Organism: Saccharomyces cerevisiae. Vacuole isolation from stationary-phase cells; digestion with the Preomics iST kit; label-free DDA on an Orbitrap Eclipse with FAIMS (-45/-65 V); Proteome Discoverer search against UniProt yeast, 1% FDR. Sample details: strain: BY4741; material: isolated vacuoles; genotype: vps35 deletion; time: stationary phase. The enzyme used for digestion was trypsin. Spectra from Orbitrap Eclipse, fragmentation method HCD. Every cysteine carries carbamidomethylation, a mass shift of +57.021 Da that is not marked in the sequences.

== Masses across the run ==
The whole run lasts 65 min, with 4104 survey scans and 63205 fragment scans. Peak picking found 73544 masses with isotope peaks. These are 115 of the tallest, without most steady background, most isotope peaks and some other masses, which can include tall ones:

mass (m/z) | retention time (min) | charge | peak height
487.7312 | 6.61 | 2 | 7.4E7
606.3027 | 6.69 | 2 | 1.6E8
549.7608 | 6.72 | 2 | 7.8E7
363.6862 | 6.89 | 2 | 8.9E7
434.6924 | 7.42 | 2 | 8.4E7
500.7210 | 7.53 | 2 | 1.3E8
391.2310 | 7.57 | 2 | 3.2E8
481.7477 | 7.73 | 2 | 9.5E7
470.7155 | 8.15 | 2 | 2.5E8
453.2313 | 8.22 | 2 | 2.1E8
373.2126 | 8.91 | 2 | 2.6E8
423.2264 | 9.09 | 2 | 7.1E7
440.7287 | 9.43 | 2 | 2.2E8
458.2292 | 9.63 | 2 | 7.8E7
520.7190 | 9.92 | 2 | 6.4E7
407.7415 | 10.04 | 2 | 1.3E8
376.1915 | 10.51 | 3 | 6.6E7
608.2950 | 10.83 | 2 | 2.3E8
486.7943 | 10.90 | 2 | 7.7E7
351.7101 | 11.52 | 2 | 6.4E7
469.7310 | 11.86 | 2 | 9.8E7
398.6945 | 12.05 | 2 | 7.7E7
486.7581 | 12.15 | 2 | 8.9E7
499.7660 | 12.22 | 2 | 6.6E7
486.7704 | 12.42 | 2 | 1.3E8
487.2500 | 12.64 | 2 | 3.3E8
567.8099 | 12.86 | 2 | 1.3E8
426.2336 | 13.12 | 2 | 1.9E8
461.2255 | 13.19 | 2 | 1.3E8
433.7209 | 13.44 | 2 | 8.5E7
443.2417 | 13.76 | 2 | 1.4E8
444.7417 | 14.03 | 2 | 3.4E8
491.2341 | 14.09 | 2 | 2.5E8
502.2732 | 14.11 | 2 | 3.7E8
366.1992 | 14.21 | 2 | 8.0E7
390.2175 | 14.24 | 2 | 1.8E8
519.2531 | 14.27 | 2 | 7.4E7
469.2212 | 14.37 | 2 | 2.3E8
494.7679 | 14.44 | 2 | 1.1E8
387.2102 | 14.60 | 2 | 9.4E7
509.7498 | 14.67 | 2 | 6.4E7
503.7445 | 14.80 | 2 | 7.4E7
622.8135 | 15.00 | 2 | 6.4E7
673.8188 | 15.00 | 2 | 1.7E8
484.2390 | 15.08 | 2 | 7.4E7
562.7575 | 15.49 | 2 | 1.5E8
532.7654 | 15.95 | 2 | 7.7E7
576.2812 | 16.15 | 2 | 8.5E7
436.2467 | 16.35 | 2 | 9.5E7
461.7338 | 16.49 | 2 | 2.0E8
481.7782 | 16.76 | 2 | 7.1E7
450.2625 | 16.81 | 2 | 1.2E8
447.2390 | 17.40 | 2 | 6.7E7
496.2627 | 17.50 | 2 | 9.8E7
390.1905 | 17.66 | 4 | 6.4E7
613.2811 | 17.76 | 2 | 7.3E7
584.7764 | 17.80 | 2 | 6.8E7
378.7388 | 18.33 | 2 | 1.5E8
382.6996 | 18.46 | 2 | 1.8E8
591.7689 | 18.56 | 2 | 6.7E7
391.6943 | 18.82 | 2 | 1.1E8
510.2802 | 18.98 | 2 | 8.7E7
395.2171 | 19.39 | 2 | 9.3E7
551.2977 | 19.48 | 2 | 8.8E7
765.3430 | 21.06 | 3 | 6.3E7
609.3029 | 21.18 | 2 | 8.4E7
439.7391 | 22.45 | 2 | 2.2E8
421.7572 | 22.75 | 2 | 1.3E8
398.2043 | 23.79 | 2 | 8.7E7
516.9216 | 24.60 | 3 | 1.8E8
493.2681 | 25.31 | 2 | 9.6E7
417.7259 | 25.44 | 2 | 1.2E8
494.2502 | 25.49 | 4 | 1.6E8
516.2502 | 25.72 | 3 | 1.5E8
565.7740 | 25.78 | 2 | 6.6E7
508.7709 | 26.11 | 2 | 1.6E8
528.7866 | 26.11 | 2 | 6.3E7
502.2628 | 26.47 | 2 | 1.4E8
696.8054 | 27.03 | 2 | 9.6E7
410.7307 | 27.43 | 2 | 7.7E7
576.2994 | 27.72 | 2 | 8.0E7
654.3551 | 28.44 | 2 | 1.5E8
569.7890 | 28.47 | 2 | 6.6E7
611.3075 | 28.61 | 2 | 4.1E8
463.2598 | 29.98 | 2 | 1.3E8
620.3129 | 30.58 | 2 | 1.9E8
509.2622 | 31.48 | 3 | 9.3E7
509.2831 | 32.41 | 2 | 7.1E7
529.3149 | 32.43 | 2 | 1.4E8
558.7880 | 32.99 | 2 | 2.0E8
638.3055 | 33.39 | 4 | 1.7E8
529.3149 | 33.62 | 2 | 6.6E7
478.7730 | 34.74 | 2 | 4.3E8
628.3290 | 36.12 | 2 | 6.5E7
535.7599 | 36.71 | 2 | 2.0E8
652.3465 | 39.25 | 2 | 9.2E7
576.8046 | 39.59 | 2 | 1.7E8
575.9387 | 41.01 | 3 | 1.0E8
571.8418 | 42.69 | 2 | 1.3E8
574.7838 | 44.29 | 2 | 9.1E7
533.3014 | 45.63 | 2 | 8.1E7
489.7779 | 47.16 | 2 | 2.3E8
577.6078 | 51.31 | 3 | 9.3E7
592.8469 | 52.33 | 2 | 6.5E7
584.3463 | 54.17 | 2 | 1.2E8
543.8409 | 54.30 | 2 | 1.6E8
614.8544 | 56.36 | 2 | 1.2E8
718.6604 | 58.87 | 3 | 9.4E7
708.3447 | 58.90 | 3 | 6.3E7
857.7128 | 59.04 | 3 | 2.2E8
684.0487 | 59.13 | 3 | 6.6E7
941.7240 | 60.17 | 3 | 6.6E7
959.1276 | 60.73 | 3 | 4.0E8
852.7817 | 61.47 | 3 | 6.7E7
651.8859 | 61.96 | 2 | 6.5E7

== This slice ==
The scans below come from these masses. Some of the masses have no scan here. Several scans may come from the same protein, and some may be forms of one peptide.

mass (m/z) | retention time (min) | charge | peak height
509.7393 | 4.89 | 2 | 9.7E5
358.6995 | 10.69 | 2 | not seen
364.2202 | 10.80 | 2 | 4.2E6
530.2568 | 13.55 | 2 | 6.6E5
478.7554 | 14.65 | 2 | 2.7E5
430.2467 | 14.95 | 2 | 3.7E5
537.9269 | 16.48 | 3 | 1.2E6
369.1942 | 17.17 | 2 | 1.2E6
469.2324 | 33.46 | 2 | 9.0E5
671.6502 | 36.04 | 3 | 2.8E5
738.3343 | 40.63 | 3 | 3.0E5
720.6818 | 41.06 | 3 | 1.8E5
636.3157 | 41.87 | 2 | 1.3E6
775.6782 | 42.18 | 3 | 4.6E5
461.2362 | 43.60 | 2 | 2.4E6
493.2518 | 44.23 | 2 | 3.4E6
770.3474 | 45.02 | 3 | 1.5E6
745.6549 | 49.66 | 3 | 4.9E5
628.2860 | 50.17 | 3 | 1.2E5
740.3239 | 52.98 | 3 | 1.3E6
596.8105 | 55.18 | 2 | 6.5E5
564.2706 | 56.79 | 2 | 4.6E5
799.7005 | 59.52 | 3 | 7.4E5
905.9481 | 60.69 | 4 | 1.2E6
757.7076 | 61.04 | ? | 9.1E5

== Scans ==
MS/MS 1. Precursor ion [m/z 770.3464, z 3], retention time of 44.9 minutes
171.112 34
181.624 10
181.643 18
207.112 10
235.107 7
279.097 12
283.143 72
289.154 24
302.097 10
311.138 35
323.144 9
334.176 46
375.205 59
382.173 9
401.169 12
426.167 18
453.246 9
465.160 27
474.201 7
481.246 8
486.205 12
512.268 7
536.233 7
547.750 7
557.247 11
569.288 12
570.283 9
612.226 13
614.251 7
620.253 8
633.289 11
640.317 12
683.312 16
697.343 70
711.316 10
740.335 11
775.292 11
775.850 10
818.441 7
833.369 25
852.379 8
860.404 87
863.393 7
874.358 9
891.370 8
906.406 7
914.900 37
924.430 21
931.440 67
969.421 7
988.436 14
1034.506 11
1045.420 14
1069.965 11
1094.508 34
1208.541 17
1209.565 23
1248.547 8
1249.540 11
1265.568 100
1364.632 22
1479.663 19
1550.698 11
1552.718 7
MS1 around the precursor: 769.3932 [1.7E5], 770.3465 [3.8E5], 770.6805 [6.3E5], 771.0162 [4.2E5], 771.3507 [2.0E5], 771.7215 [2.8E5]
Plausible peptides:
1) VAYFYDADVGNYAYGAGHPMK (0.99)
From: Histone deacetylase RPD3 (RPD3, P32561)
Fragment ions:
- 1265.568: y12
- 860.404: y8
- 283.143: int(YF-CO)
- 697.343: y7
- 931.440: y9
- 375.205: y3
- 334.176: b3
- 914.900: y17(2+)
- 311.138: int(YF)
- 171.112: b2
- 1094.508: y10
- 465.160: int(YDAD)
- 833.369: y16(2+)
- 1364.632: y13
- 1479.663: y14
- 426.167: int(FYD)
- 1208.541: y11
- 988.436: y18(2+)
- 640.317: y6
- 569.288: y5
- 279.097: int(YD)
- 1550.698: y15
- 633.289: y12(2+)
- 1069.965: y19(2+)
- 740.335: y14(2+)
- 1249.540: y12-NH3 iso1
- 775.850: y15(2+)
- 207.112: int(AY-CO)
- 302.097: int(DAD)
- 382.173: int(AYF)
- 453.246: a4
- 323.144: int(GAGH)
- 1248.547: y12-NH3
- 481.246: b4
- 474.201: int(YFY)
- 512.268: y4
- 235.107: int(AY)
- 547.750: y10(2+)

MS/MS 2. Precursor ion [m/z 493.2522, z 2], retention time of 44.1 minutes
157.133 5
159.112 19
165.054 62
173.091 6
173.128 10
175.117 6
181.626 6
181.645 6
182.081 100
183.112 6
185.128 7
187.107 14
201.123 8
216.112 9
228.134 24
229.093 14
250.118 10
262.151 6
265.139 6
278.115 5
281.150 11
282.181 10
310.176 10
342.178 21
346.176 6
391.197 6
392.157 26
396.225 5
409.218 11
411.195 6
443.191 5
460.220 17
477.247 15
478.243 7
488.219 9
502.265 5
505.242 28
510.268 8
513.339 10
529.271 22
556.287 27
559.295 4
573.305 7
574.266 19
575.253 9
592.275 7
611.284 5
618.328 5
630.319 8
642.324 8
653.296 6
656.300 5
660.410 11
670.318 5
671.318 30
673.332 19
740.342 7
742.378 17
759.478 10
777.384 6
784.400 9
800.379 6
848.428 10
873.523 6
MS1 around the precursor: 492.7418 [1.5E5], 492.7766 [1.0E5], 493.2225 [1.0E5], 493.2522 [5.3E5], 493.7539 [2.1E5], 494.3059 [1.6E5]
Plausible peptides:
1) INNYISVY (0.98)
From: V-type proton ATPase subunit d (VMA6, P32366)
Fragment ions:
- 182.081: y1
- 505.242: b4
- 392.157: int(NNY)
- 228.134: b2
- 342.178: b3
- 477.247: a4
- 281.150: y2
- 488.219: b4-NH3
- 391.197: int(NYI)
- 618.328: b5

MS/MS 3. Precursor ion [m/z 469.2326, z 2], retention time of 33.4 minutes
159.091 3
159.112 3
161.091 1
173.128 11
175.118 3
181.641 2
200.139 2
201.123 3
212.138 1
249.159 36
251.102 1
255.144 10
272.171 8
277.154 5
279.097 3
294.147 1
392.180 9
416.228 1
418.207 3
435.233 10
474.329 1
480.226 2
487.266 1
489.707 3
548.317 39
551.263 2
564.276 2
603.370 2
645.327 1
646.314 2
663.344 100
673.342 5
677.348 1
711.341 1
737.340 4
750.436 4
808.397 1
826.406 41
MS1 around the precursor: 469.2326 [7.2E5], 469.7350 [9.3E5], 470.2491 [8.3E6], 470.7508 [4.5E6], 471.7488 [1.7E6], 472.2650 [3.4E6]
Plausible peptides:
1) TVWAWM[Oxidation]K (0.70)
2) something unlisted (0.30)
From: V-type proton ATPase subunit d (VMA6, P32366), if the peptide is right
Fragment ions:
- 173.128: a2
- 673.342: y5-CH4SO
- 737.340: y5
- 159.091: Imm-W
- 201.123: b2
- 480.226: y3
- 551.263: y4
- 294.147: y2
- 487.266: y4-CH4SO
- 416.228: y3-CH4SO

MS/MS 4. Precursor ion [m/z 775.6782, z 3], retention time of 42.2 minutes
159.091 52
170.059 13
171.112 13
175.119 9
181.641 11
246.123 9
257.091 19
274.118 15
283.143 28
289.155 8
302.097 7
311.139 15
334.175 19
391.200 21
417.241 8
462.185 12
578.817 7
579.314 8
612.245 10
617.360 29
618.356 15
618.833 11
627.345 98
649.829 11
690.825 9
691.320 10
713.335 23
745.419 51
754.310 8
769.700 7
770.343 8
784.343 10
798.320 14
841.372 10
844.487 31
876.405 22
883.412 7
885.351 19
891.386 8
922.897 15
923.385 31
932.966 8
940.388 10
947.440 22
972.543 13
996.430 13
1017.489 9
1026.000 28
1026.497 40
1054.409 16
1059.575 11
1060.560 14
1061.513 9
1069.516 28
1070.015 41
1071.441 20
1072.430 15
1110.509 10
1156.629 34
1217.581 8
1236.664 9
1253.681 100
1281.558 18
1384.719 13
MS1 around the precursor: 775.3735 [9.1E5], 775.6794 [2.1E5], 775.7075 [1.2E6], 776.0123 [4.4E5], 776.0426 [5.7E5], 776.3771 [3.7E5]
Against scan 1, this peptide measures about 16.00 Da heavier. Recurring here: scan 1's b2 and b3. Shifted by that mass: that scan's y3 to 391.200, y7 to 713.335, y8 to 876.405, y9 to 947.440, y10 to 1110.509.
Plausible peptides:
1) VAYFYDADVGNYAYGAGHPM[Oxidation]K (0.99)
From: Histone deacetylase RPD3 (RPD3, P32561)
Fragment ions:
- 713.335: y7
- 876.405: y8
- 947.440: y9
- 391.200: y3
- 334.175: b3
- 1281.558: y12
- 922.897: y17(2+)
- 171.112: b2
- 996.430: y18(2+)
- 1110.509: y10
- 841.372: y16(2+)
- 690.825: y13(2+)

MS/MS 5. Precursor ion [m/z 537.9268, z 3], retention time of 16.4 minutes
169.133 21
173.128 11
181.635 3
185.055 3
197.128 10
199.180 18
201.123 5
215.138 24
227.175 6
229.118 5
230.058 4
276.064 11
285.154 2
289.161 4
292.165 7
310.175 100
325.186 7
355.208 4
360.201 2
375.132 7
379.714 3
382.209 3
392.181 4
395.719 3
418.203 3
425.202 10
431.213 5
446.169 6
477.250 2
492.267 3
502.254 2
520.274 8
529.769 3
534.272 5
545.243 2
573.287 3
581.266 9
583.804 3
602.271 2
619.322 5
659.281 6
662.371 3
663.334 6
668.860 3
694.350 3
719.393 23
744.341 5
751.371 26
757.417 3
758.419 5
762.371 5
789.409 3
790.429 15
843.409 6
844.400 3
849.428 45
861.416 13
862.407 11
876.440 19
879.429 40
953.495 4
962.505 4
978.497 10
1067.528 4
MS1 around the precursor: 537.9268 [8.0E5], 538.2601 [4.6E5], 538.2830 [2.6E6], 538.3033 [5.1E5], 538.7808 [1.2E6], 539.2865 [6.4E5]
Plausible peptides:
1) CDVAVNYAGGLHHAK (0.99)
From: Histone deacetylase RPD3 (RPD3, P32561)
Fragment ions:
- 719.393: y7
- 790.429: y8
- 276.064: b2
- 375.132: b3
- 659.281: b6
- 446.169: b4
- 619.322: y12(2+)
- 534.272: y10(2+)
- 201.123: y2-NH3
- 953.495: y9
- 355.208: y3
- 1067.528: y10
- 583.804: y11(2+)
- 662.371: y6
- 668.860: y13(2+)
- 492.267: y4
- 395.719: y8(2+)
- 477.250: y9(2+)
- 545.243: b5
- 360.201: y7(2+)

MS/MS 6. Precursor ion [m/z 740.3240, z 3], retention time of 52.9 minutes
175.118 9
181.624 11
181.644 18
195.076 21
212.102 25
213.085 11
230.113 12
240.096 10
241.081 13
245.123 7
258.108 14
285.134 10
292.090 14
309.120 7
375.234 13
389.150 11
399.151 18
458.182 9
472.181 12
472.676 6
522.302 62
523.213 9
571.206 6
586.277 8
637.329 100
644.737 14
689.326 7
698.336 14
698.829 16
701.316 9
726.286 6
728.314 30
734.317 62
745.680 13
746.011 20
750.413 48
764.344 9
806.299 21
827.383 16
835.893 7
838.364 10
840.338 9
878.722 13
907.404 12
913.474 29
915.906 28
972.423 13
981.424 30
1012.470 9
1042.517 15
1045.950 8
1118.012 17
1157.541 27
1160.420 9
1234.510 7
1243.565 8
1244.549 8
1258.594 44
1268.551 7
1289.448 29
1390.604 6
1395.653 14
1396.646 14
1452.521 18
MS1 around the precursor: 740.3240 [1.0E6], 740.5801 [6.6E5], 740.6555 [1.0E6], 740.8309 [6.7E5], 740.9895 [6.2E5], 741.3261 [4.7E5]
Plausible peptides:
1) QEMCQFHTDEYIDFLSR (0.99)
From: Histone deacetylase RPD3 (RPD3, P32561)
Fragment ions:
- 637.329: y5
- 734.317: prec-H2O(3+)
- 522.302: y4
- 750.413: y6
- 1258.594: y10
- 981.424: y15(2+)
- 1289.448: b10-NH3
- 913.474: y7
- 915.906: y14(2+)
- 1157.541: y9
- 806.299: b6-H2O
- 1452.521: b11-NH3
- 827.383: y13-NH3(2+)
- 1042.517: y8
- 1396.646: y11 iso1
- 258.108: b2
- 644.737: b10-H2O(2+)
- 1395.653: y11
- 698.336: y11(2+)
- 375.234: y3
- 972.423: y15-H2O(2+)
- 241.081: b2-NH3
- 230.113: a2
- 472.181: b7-H2O(2+)
- 389.150: b3
- 240.096: b2-H2O
- 285.134: int(FH)
- 1160.420: b9-NH3
- 175.118: y1
- 1045.950: y16(2+)
- 835.893: y13(2+)
- 245.123: y2-NH3
- 689.326: y11-H2O(2+)
- 472.676: b7-NH3(2+)

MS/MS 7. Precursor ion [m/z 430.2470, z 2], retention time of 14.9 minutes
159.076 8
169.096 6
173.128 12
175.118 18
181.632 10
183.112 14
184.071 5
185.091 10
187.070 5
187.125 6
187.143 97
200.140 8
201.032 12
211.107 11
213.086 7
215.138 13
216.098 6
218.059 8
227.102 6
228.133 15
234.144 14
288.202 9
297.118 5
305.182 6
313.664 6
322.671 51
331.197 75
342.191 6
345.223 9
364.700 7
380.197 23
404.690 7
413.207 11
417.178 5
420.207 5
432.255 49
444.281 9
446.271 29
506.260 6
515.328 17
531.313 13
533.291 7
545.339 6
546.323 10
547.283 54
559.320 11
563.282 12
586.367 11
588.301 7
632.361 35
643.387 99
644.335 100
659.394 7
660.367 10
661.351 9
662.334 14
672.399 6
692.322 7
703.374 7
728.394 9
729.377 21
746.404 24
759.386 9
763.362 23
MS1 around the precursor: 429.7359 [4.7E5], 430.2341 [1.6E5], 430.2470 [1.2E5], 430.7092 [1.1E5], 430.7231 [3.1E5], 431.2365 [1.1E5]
Plausible peptides:
1) LNTSLPSK (0.99)
From: Signal recognition particle subunit SRP68 (SRP68, P38687)
Fragment ions:
- 331.197: y3
- 632.361: y6
- 746.404: y7
- 729.377: y7-NH3
- 228.133: b2
- 234.144: y2
- 531.313: y5
- 211.107: b2-NH3
- 728.394: y7-H2O
- 444.281: y4
- 200.140: a2
- 364.700: y7-H2O(2+)
Probably co-isolated: VPELDASK, charge 2, m/z 429.73; its peaks: y3 305.182, y4 420.207, y5 533.291, y6 662.334, y7 759.386

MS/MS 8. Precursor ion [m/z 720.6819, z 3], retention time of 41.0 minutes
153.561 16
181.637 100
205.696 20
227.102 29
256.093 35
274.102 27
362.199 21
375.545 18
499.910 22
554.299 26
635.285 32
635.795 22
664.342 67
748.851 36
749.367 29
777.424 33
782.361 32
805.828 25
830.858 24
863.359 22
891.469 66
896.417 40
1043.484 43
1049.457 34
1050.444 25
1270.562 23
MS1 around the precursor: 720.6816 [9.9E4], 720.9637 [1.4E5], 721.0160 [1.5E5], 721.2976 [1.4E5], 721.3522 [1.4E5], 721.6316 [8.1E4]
Plausible peptides:
1) LHEGLNINPEFNGSFENTK (0.90)
From: Ubiquitin carboxyl-terminal hydrolase MIY1 (YPL191C, Q08930)
Fragment ions:
- 664.342: b6
- 891.469: b8
- 1043.484: y9
- 896.417: y8
- 748.851: y13(2+)
- 777.424: b7
- 635.285: y11(2+)
- 782.361: y7
- 227.102: int(PE)
- 362.199: y3

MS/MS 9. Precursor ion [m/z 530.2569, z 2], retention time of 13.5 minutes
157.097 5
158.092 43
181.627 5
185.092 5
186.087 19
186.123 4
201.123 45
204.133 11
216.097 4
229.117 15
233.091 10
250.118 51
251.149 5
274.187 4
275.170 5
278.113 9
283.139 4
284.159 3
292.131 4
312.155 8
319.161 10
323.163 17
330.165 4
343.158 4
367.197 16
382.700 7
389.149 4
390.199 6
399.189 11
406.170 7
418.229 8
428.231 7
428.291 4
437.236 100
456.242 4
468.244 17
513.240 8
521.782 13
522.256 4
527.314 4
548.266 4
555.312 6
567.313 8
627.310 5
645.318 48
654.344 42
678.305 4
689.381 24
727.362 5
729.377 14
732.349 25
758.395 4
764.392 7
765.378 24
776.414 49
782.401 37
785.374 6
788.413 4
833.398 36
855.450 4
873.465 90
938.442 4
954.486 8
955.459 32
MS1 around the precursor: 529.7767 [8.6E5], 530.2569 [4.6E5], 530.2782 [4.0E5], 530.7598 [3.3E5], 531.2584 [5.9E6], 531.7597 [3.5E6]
Plausible peptides:
1) NYQSVTYGK (0.99)
From: Uncharacterized membrane protein YJL163C (YJL163C, P46996)
Fragment ions:
- 250.118: a2
- 654.344: y6
- 782.401: y7
- 765.378: y7-NH3
- 468.244: y4
- 367.197: y3
- 204.133: y2
- 319.161: y6-NH3(2+)
- 278.113: b2
- 567.313: y5
- 382.700: y7-H2O(2+)
- 764.392: y7-H2O
- 406.170: b3
- 186.123: y2-H2O
- 389.149: b3-NH3
- 284.159: y5(2+)
Probably co-isolated: NAPSGTLVGDK, charge 2, m/z 529.78; its peaks: b2 186.087, b3 283.139, y4 418.229, y7 689.381, y8 776.414, y9 873.465

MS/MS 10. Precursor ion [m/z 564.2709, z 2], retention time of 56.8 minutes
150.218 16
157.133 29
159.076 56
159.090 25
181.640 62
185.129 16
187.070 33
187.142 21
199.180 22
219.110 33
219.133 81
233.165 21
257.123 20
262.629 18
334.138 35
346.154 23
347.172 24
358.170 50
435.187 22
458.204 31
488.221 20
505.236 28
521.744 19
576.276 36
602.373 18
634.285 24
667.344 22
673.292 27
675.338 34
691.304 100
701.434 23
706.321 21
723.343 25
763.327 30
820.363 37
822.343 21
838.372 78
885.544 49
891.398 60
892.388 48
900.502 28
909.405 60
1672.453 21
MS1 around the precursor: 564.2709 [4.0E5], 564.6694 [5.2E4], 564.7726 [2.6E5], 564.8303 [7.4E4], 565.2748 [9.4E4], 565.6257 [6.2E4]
Plausible peptides:
1) DAFTQQFAIS (0.99)
From: V-type proton ATPase subunit d (VMA6, P32366)
Fragment ions:
- 691.304: b6
- 219.133: y2
- 838.372: b7
- 909.405: b8
- 891.398: b8-H2O
- 159.076: a2
- 358.170: int(TQQ)
- 892.388: b8-NH3
- 820.363: b7-H2O
- 334.138: b3
- 675.338: y6-H2O
- 187.070: b2
- 219.110: int(AF)
- 157.133: int(AI-CO)
- 505.236: int(FTQQ)
- 673.292: b6-H2O
- 347.172: int(QFA)
- 435.187: b4
- 257.123: int(QQ)
- 185.129: int(AI)

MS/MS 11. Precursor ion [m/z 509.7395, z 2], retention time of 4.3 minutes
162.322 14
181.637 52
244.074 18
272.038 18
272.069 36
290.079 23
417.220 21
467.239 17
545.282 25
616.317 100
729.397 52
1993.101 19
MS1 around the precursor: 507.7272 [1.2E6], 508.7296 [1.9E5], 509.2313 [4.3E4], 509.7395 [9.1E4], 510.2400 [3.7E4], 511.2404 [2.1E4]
Plausible peptides:
1) ECIAQNQR (0.99)
From: V-type proton ATPase subunit d (VMA6, P32366)
Fragment ions:
- 616.317: y5
- 729.397: y6
- 272.069: b2-H2O
- 545.282: y4
- 290.079: b2
- 417.220: y3

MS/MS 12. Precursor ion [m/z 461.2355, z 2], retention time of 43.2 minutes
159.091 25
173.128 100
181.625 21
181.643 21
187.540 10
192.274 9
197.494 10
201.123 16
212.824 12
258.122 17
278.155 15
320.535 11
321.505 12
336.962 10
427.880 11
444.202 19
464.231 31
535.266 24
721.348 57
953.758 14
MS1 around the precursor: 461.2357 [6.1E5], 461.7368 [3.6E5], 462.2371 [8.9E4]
Plausible peptides:
1) TVWAWMK (0.98)
From: V-type proton ATPase subunit d (VMA6, P32366)
Fragment ions:
- 173.128: a2
- 721.348: y5
- 464.231: y3
- 159.091: Imm-W
- 535.266: y4
- 444.202: int(WAW)
- 258.122: int(WA)
- 201.123: b2
- 278.155: y2

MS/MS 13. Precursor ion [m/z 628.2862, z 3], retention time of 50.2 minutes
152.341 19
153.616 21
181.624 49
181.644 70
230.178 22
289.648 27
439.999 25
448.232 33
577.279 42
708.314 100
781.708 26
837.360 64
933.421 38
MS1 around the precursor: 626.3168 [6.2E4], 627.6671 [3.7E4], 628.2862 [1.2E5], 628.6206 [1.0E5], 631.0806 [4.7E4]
Plausible peptides:
1) LEDHFYQLEMELCR (0.90)
From: V-type proton ATPase subunit d (VMA6, P32366)
Fragment ions:
- 708.314: y5
- 837.360: y6
- 577.279: y4
- 933.421: b7
- 448.232: y3

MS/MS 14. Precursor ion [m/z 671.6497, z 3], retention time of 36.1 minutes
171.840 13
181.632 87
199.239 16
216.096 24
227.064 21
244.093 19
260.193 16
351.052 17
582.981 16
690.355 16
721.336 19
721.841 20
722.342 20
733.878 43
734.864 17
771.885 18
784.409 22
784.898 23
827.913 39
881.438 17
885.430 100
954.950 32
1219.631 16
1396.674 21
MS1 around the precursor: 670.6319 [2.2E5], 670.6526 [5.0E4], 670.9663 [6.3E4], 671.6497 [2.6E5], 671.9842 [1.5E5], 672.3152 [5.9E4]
Plausible peptides:
1) NEDSTSNSEDRIELYLK (0.90)
From: RNA-binding protein RMD9, mitochondrial (RMD9, P53140)
Fragment ions:
- 885.430: y15(2+)
- 733.878: y12(2+)
- 827.913: y14(2+)
- 216.096: a2
- 784.409: y13(2+)
- 227.064: b2-NH3
- 244.093: b2
- 260.193: y2
- 690.355: y11(2+)

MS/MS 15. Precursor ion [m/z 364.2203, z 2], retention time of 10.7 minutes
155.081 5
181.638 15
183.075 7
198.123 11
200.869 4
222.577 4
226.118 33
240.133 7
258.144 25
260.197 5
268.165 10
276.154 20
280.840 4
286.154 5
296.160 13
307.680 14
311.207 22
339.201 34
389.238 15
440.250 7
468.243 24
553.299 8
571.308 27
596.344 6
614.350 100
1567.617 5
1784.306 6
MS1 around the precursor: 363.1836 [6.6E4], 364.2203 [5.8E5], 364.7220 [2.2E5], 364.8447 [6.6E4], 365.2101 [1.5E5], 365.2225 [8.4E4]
Plausible peptides: not identified

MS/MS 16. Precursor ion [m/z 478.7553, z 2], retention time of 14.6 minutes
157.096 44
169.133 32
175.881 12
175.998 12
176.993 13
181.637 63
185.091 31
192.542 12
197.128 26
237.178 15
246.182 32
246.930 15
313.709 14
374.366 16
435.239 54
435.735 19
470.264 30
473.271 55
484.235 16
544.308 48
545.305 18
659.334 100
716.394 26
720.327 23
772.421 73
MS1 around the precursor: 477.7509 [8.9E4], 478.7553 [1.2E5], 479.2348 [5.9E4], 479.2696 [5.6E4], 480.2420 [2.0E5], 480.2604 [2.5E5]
Plausible peptides: no peptide assigned

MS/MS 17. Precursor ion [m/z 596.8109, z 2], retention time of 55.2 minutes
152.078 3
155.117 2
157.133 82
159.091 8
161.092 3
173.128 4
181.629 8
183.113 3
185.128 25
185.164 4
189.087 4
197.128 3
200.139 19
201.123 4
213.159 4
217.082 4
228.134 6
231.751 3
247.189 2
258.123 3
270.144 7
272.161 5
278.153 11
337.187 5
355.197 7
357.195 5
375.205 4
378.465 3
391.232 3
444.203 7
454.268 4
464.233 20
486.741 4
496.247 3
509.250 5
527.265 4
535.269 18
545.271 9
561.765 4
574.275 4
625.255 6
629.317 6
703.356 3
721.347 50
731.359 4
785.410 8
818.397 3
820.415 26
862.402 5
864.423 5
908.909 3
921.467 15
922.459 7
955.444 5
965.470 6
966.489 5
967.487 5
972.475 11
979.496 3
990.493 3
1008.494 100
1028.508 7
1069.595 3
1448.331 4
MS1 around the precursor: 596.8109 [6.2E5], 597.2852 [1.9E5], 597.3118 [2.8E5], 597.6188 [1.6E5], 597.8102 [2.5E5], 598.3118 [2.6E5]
Compared with scan 12, the neutral mass is about 271.15 Da heavier. Shared peaks include that scan's y2, y3, y4 and y5.
Plausible peptides:
1) AISTVWAWMK (0.99)
From: V-type proton ATPase subunit d (VMA6, P32366)
Fragment ions:
- 1008.494: y8
- 157.133: a2
- 721.347: y5
- 820.415: y6
- 185.128: b2
- 464.233: y3
- 535.269: y4
- 921.467: y7
- 278.153: y2
- 159.091: Imm-W
- 1028.508: b9-H2O
- 355.197: b4-H2O
- 444.203: int(WAW)
- 272.161: b3
- 189.087: int(ST)
- 173.128: int(IS-CO)
- 201.123: int(IS)
- 454.268: b5-H2O
- 161.092: int(ST-CO)
- 258.123: int(WA)
- 990.493: y8-H2O
- 183.113: int(IS-H2O)

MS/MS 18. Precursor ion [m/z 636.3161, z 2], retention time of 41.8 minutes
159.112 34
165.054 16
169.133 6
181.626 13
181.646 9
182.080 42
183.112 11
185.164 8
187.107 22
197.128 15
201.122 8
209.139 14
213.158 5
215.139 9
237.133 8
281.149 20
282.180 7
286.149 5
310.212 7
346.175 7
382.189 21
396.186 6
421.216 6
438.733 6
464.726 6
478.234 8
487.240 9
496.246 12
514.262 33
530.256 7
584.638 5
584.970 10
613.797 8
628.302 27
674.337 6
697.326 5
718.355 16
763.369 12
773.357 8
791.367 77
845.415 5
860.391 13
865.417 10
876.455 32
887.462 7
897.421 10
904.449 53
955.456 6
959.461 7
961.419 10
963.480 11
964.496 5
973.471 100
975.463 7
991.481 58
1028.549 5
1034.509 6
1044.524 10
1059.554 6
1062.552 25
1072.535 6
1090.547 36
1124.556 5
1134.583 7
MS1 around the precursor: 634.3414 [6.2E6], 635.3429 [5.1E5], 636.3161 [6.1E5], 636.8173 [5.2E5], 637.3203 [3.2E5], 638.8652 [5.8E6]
Relative to scan 2, the neutral mass is about 286.13 Da heavier. Recurring here: that scan's y1 and y2. Moved by the same mass: scan 2's b2 to 514.262 (b4 here), b3 to 628.302 (b5 here), b4 to 791.367 (b6 here), b5 to 904.449 (b7 here).
Plausible peptides:
1) ERIN[Deamidated]NYISVY (0.90)
From: V-type proton ATPase subunit d (VMA6, P32366)
Fragment ions:
- 973.471: b8-H2O
- 791.367: b6
- 991.481: b8
- 904.449: b7
- 182.080: y1
- 1090.547: b9
- 159.112: int(SV-CO)
- 514.262: b4
- 876.455: a7
- 628.302: b5
- 1062.552: a9
- 187.107: int(SV)
- 281.149: y2
- 763.369: a6
- 496.246: b8(2+)
- 963.480: a8
- 183.112: int(IS-H2O)
- 487.240: b8-H2O(2+)
- 773.357: b6-H2O
- 201.122: int(IS)
- 396.186: b6(2+)
- 1072.535: b9-H2O
- 286.149: b2

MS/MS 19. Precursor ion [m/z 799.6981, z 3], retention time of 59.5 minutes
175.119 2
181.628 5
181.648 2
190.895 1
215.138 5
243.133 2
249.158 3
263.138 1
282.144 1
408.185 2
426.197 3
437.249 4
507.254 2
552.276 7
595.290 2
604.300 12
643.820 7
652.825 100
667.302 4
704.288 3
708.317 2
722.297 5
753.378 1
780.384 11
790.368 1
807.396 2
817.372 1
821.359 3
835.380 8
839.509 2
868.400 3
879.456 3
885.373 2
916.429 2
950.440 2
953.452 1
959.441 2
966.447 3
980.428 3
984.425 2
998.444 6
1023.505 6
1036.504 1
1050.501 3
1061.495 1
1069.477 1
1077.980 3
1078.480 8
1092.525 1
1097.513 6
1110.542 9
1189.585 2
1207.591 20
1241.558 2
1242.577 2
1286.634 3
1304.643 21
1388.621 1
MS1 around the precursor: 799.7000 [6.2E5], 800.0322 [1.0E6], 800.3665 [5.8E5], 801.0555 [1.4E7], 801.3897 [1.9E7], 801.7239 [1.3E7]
Plausible peptides:
1) LETGNLEDHFYQLEMELCR (0.90)
From: V-type proton ATPase subunit d (VMA6, P32366)
Fragment ions:
- 1078.480: y8
- 215.138: a2
- 1077.980: y17(2+)
- 243.133: b2
- 175.119: y1
- 885.373: y13(2+)
- 708.317: y5
- 950.440: y7
- 1241.558: y9
- 1388.621: y10
- 1069.477: y17-NH3(2+)
- 1061.495: y8-NH3

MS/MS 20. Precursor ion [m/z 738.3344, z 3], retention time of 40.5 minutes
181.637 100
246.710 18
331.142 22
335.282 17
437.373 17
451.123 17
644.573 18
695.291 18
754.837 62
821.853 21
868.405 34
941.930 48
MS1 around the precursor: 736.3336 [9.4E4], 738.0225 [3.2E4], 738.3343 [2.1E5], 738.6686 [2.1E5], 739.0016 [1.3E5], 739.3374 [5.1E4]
Plausible peptides:
1) LGCFNLSMEGHANCVNYVK (0.60)
2) something unlisted (0.40)
From: Histone deacetylase RPD3 (RPD3, P32561), if the peptide is right
Fragment ions:
- 754.837: y13(2+)
- 941.930: y16(2+)
- 868.405: y15(2+)
- 331.142: b3

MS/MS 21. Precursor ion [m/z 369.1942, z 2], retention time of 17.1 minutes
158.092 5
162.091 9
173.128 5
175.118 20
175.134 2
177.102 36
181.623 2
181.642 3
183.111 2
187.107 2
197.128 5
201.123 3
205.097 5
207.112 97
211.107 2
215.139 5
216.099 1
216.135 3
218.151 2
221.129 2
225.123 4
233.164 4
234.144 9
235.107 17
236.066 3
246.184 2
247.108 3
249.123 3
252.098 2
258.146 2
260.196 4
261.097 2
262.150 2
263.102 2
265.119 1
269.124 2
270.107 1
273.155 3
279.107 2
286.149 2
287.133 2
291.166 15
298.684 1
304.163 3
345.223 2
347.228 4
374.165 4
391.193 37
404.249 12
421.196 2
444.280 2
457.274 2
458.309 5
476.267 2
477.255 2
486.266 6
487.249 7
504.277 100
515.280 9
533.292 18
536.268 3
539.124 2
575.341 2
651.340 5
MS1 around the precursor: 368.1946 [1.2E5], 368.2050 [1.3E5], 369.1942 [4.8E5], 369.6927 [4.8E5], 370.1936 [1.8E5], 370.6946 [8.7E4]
Plausible peptides:
1) GFELGSK (0.90)
From: Glycerol-3-phosphate dehydrogenase [NAD(+)] 2, mitochondrial (GPD2, P41911)
Fragment ions:
- 177.102: a2
- 533.292: y5
- 291.166: y3
- 404.249: y4
- 234.144: y2
- 515.280: y5-H2O
- 205.097: b2
- 216.135: y2-H2O
- 273.155: y3-H2O
- 258.146: y5-H2O(2+)

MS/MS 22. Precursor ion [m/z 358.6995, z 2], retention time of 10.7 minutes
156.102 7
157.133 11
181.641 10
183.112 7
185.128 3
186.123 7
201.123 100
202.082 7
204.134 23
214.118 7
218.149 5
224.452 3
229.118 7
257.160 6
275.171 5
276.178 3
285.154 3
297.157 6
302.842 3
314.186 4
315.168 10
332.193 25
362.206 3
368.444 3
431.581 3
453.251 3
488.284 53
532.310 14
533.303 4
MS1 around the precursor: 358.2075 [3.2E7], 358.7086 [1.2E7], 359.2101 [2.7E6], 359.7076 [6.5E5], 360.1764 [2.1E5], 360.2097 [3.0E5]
Plausible peptides:
1) DIGVGAGK (0.95)
From: Histone deacetylase RPD3 (RPD3, P32561)
Fragment ions:
- 201.123: a2
- 488.284: y6
- 332.193: y4
- 204.134: y2
- 315.168: y4-NH3
- 214.118: int(GVG)
- 186.123: y2-H2O
- 229.118: b2
- 257.160: y3-H2O
- 275.171: y3
- 285.154: int(GVGA)

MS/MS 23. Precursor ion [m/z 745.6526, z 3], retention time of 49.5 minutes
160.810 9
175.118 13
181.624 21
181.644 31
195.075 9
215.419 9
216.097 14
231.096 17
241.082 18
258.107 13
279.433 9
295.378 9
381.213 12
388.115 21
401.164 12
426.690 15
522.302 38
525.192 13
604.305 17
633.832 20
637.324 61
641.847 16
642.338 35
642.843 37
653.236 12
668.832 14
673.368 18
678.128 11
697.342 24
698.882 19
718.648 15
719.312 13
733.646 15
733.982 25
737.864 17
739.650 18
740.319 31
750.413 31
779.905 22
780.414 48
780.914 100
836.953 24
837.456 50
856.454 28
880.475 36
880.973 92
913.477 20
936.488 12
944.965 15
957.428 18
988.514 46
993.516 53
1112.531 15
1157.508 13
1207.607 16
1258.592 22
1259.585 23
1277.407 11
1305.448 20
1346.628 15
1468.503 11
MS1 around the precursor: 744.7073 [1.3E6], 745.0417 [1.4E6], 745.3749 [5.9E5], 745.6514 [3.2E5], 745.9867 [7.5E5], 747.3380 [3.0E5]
Against scan 6, the neutral mass is about 15.99 Da heavier. The peaks in common include that scan's b2, y1, y4, y5, y6, y7 and y10.
Plausible peptides:
1) QEM[Oxidation]CQFHTDEYIDFLSR (0.90)
From: Histone deacetylase RPD3 (RPD3, P32561)
Fragment ions:
- 637.324: y5
- 522.302: y4
- 750.413: y6
- 1259.585: y10 iso1
- 1258.592: y10
- 388.115: b3-NH3
- 1305.448: b10-NH3
- 913.477: y7
- 739.650: prec-H2O(3+)
- 241.082: b2-NH3
- 175.118: y1
- 258.107: b2
- 1468.503: b11-NH3

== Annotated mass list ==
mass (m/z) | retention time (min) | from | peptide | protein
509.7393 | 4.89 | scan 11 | ECIAQNQR | VMA6
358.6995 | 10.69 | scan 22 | DIGVGAGK | RPD3
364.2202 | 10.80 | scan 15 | unknown | -
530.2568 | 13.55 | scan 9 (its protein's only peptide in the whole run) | NYQSVTYGK | YJL163C (rests on one peptide)
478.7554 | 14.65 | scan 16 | unknown | -
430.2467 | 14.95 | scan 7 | LNTSLPSK | SRP68
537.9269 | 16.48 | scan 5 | CDVAVNYAGGLHHAK | RPD3
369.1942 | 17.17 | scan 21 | GFELGSK | GPD2
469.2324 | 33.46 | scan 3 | TVWAWM[Oxidation]K (uncertain) | VMA6, if the peptide is right
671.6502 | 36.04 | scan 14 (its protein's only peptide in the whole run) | NEDSTSNSEDRIELYLK | RMD9 (rests on one peptide)
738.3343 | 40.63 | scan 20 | LGCFNLSMEGHANCVNYVK (uncertain) | RPD3, if the peptide is right
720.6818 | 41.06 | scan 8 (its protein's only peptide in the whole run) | LHEGLNINPEFNGSFENTK | YPL191C (rests on one peptide)
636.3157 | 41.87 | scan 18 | ERIN[Deamidated]NYISVY | VMA6
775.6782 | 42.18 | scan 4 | VAYFYDADVGNYAYGAGHPM[Oxidation]K | RPD3
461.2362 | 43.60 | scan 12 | TVWAWMK | VMA6
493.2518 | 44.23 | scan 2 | INNYISVY | VMA6
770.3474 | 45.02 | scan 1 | VAYFYDADVGNYAYGAGHPMK | RPD3
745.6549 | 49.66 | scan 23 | QEM[Oxidation]CQFHTDEYIDFLSR | RPD3
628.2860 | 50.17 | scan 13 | LEDHFYQLEMELCR | VMA6
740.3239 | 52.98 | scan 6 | QEMCQFHTDEYIDFLSR | RPD3
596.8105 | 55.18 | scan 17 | AISTVWAWMK | VMA6
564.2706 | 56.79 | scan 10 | DAFTQQFAIS | VMA6
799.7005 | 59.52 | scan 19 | LETGNLEDHFYQLEMELCR | VMA6
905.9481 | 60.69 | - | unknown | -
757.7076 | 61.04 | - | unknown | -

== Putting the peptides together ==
- Scans 1, 4, 5, 6, 22 and 23: 4 peptides of Histone deacetylase RPD3 (RPD3, P32561). These scans cover residues 21-41, 72-88, 139-153 and 223-230 of its 433 residues. Scan 20 may belong here too.
- Scans 2, 10, 11, 12, 13, 17, 18 and 19: 8 peptides of V-type proton ATPase subunit d (VMA6, P32366). These scans cover residues 279-314 and 328-345 of its 345 residues. Scan 3 may belong here too.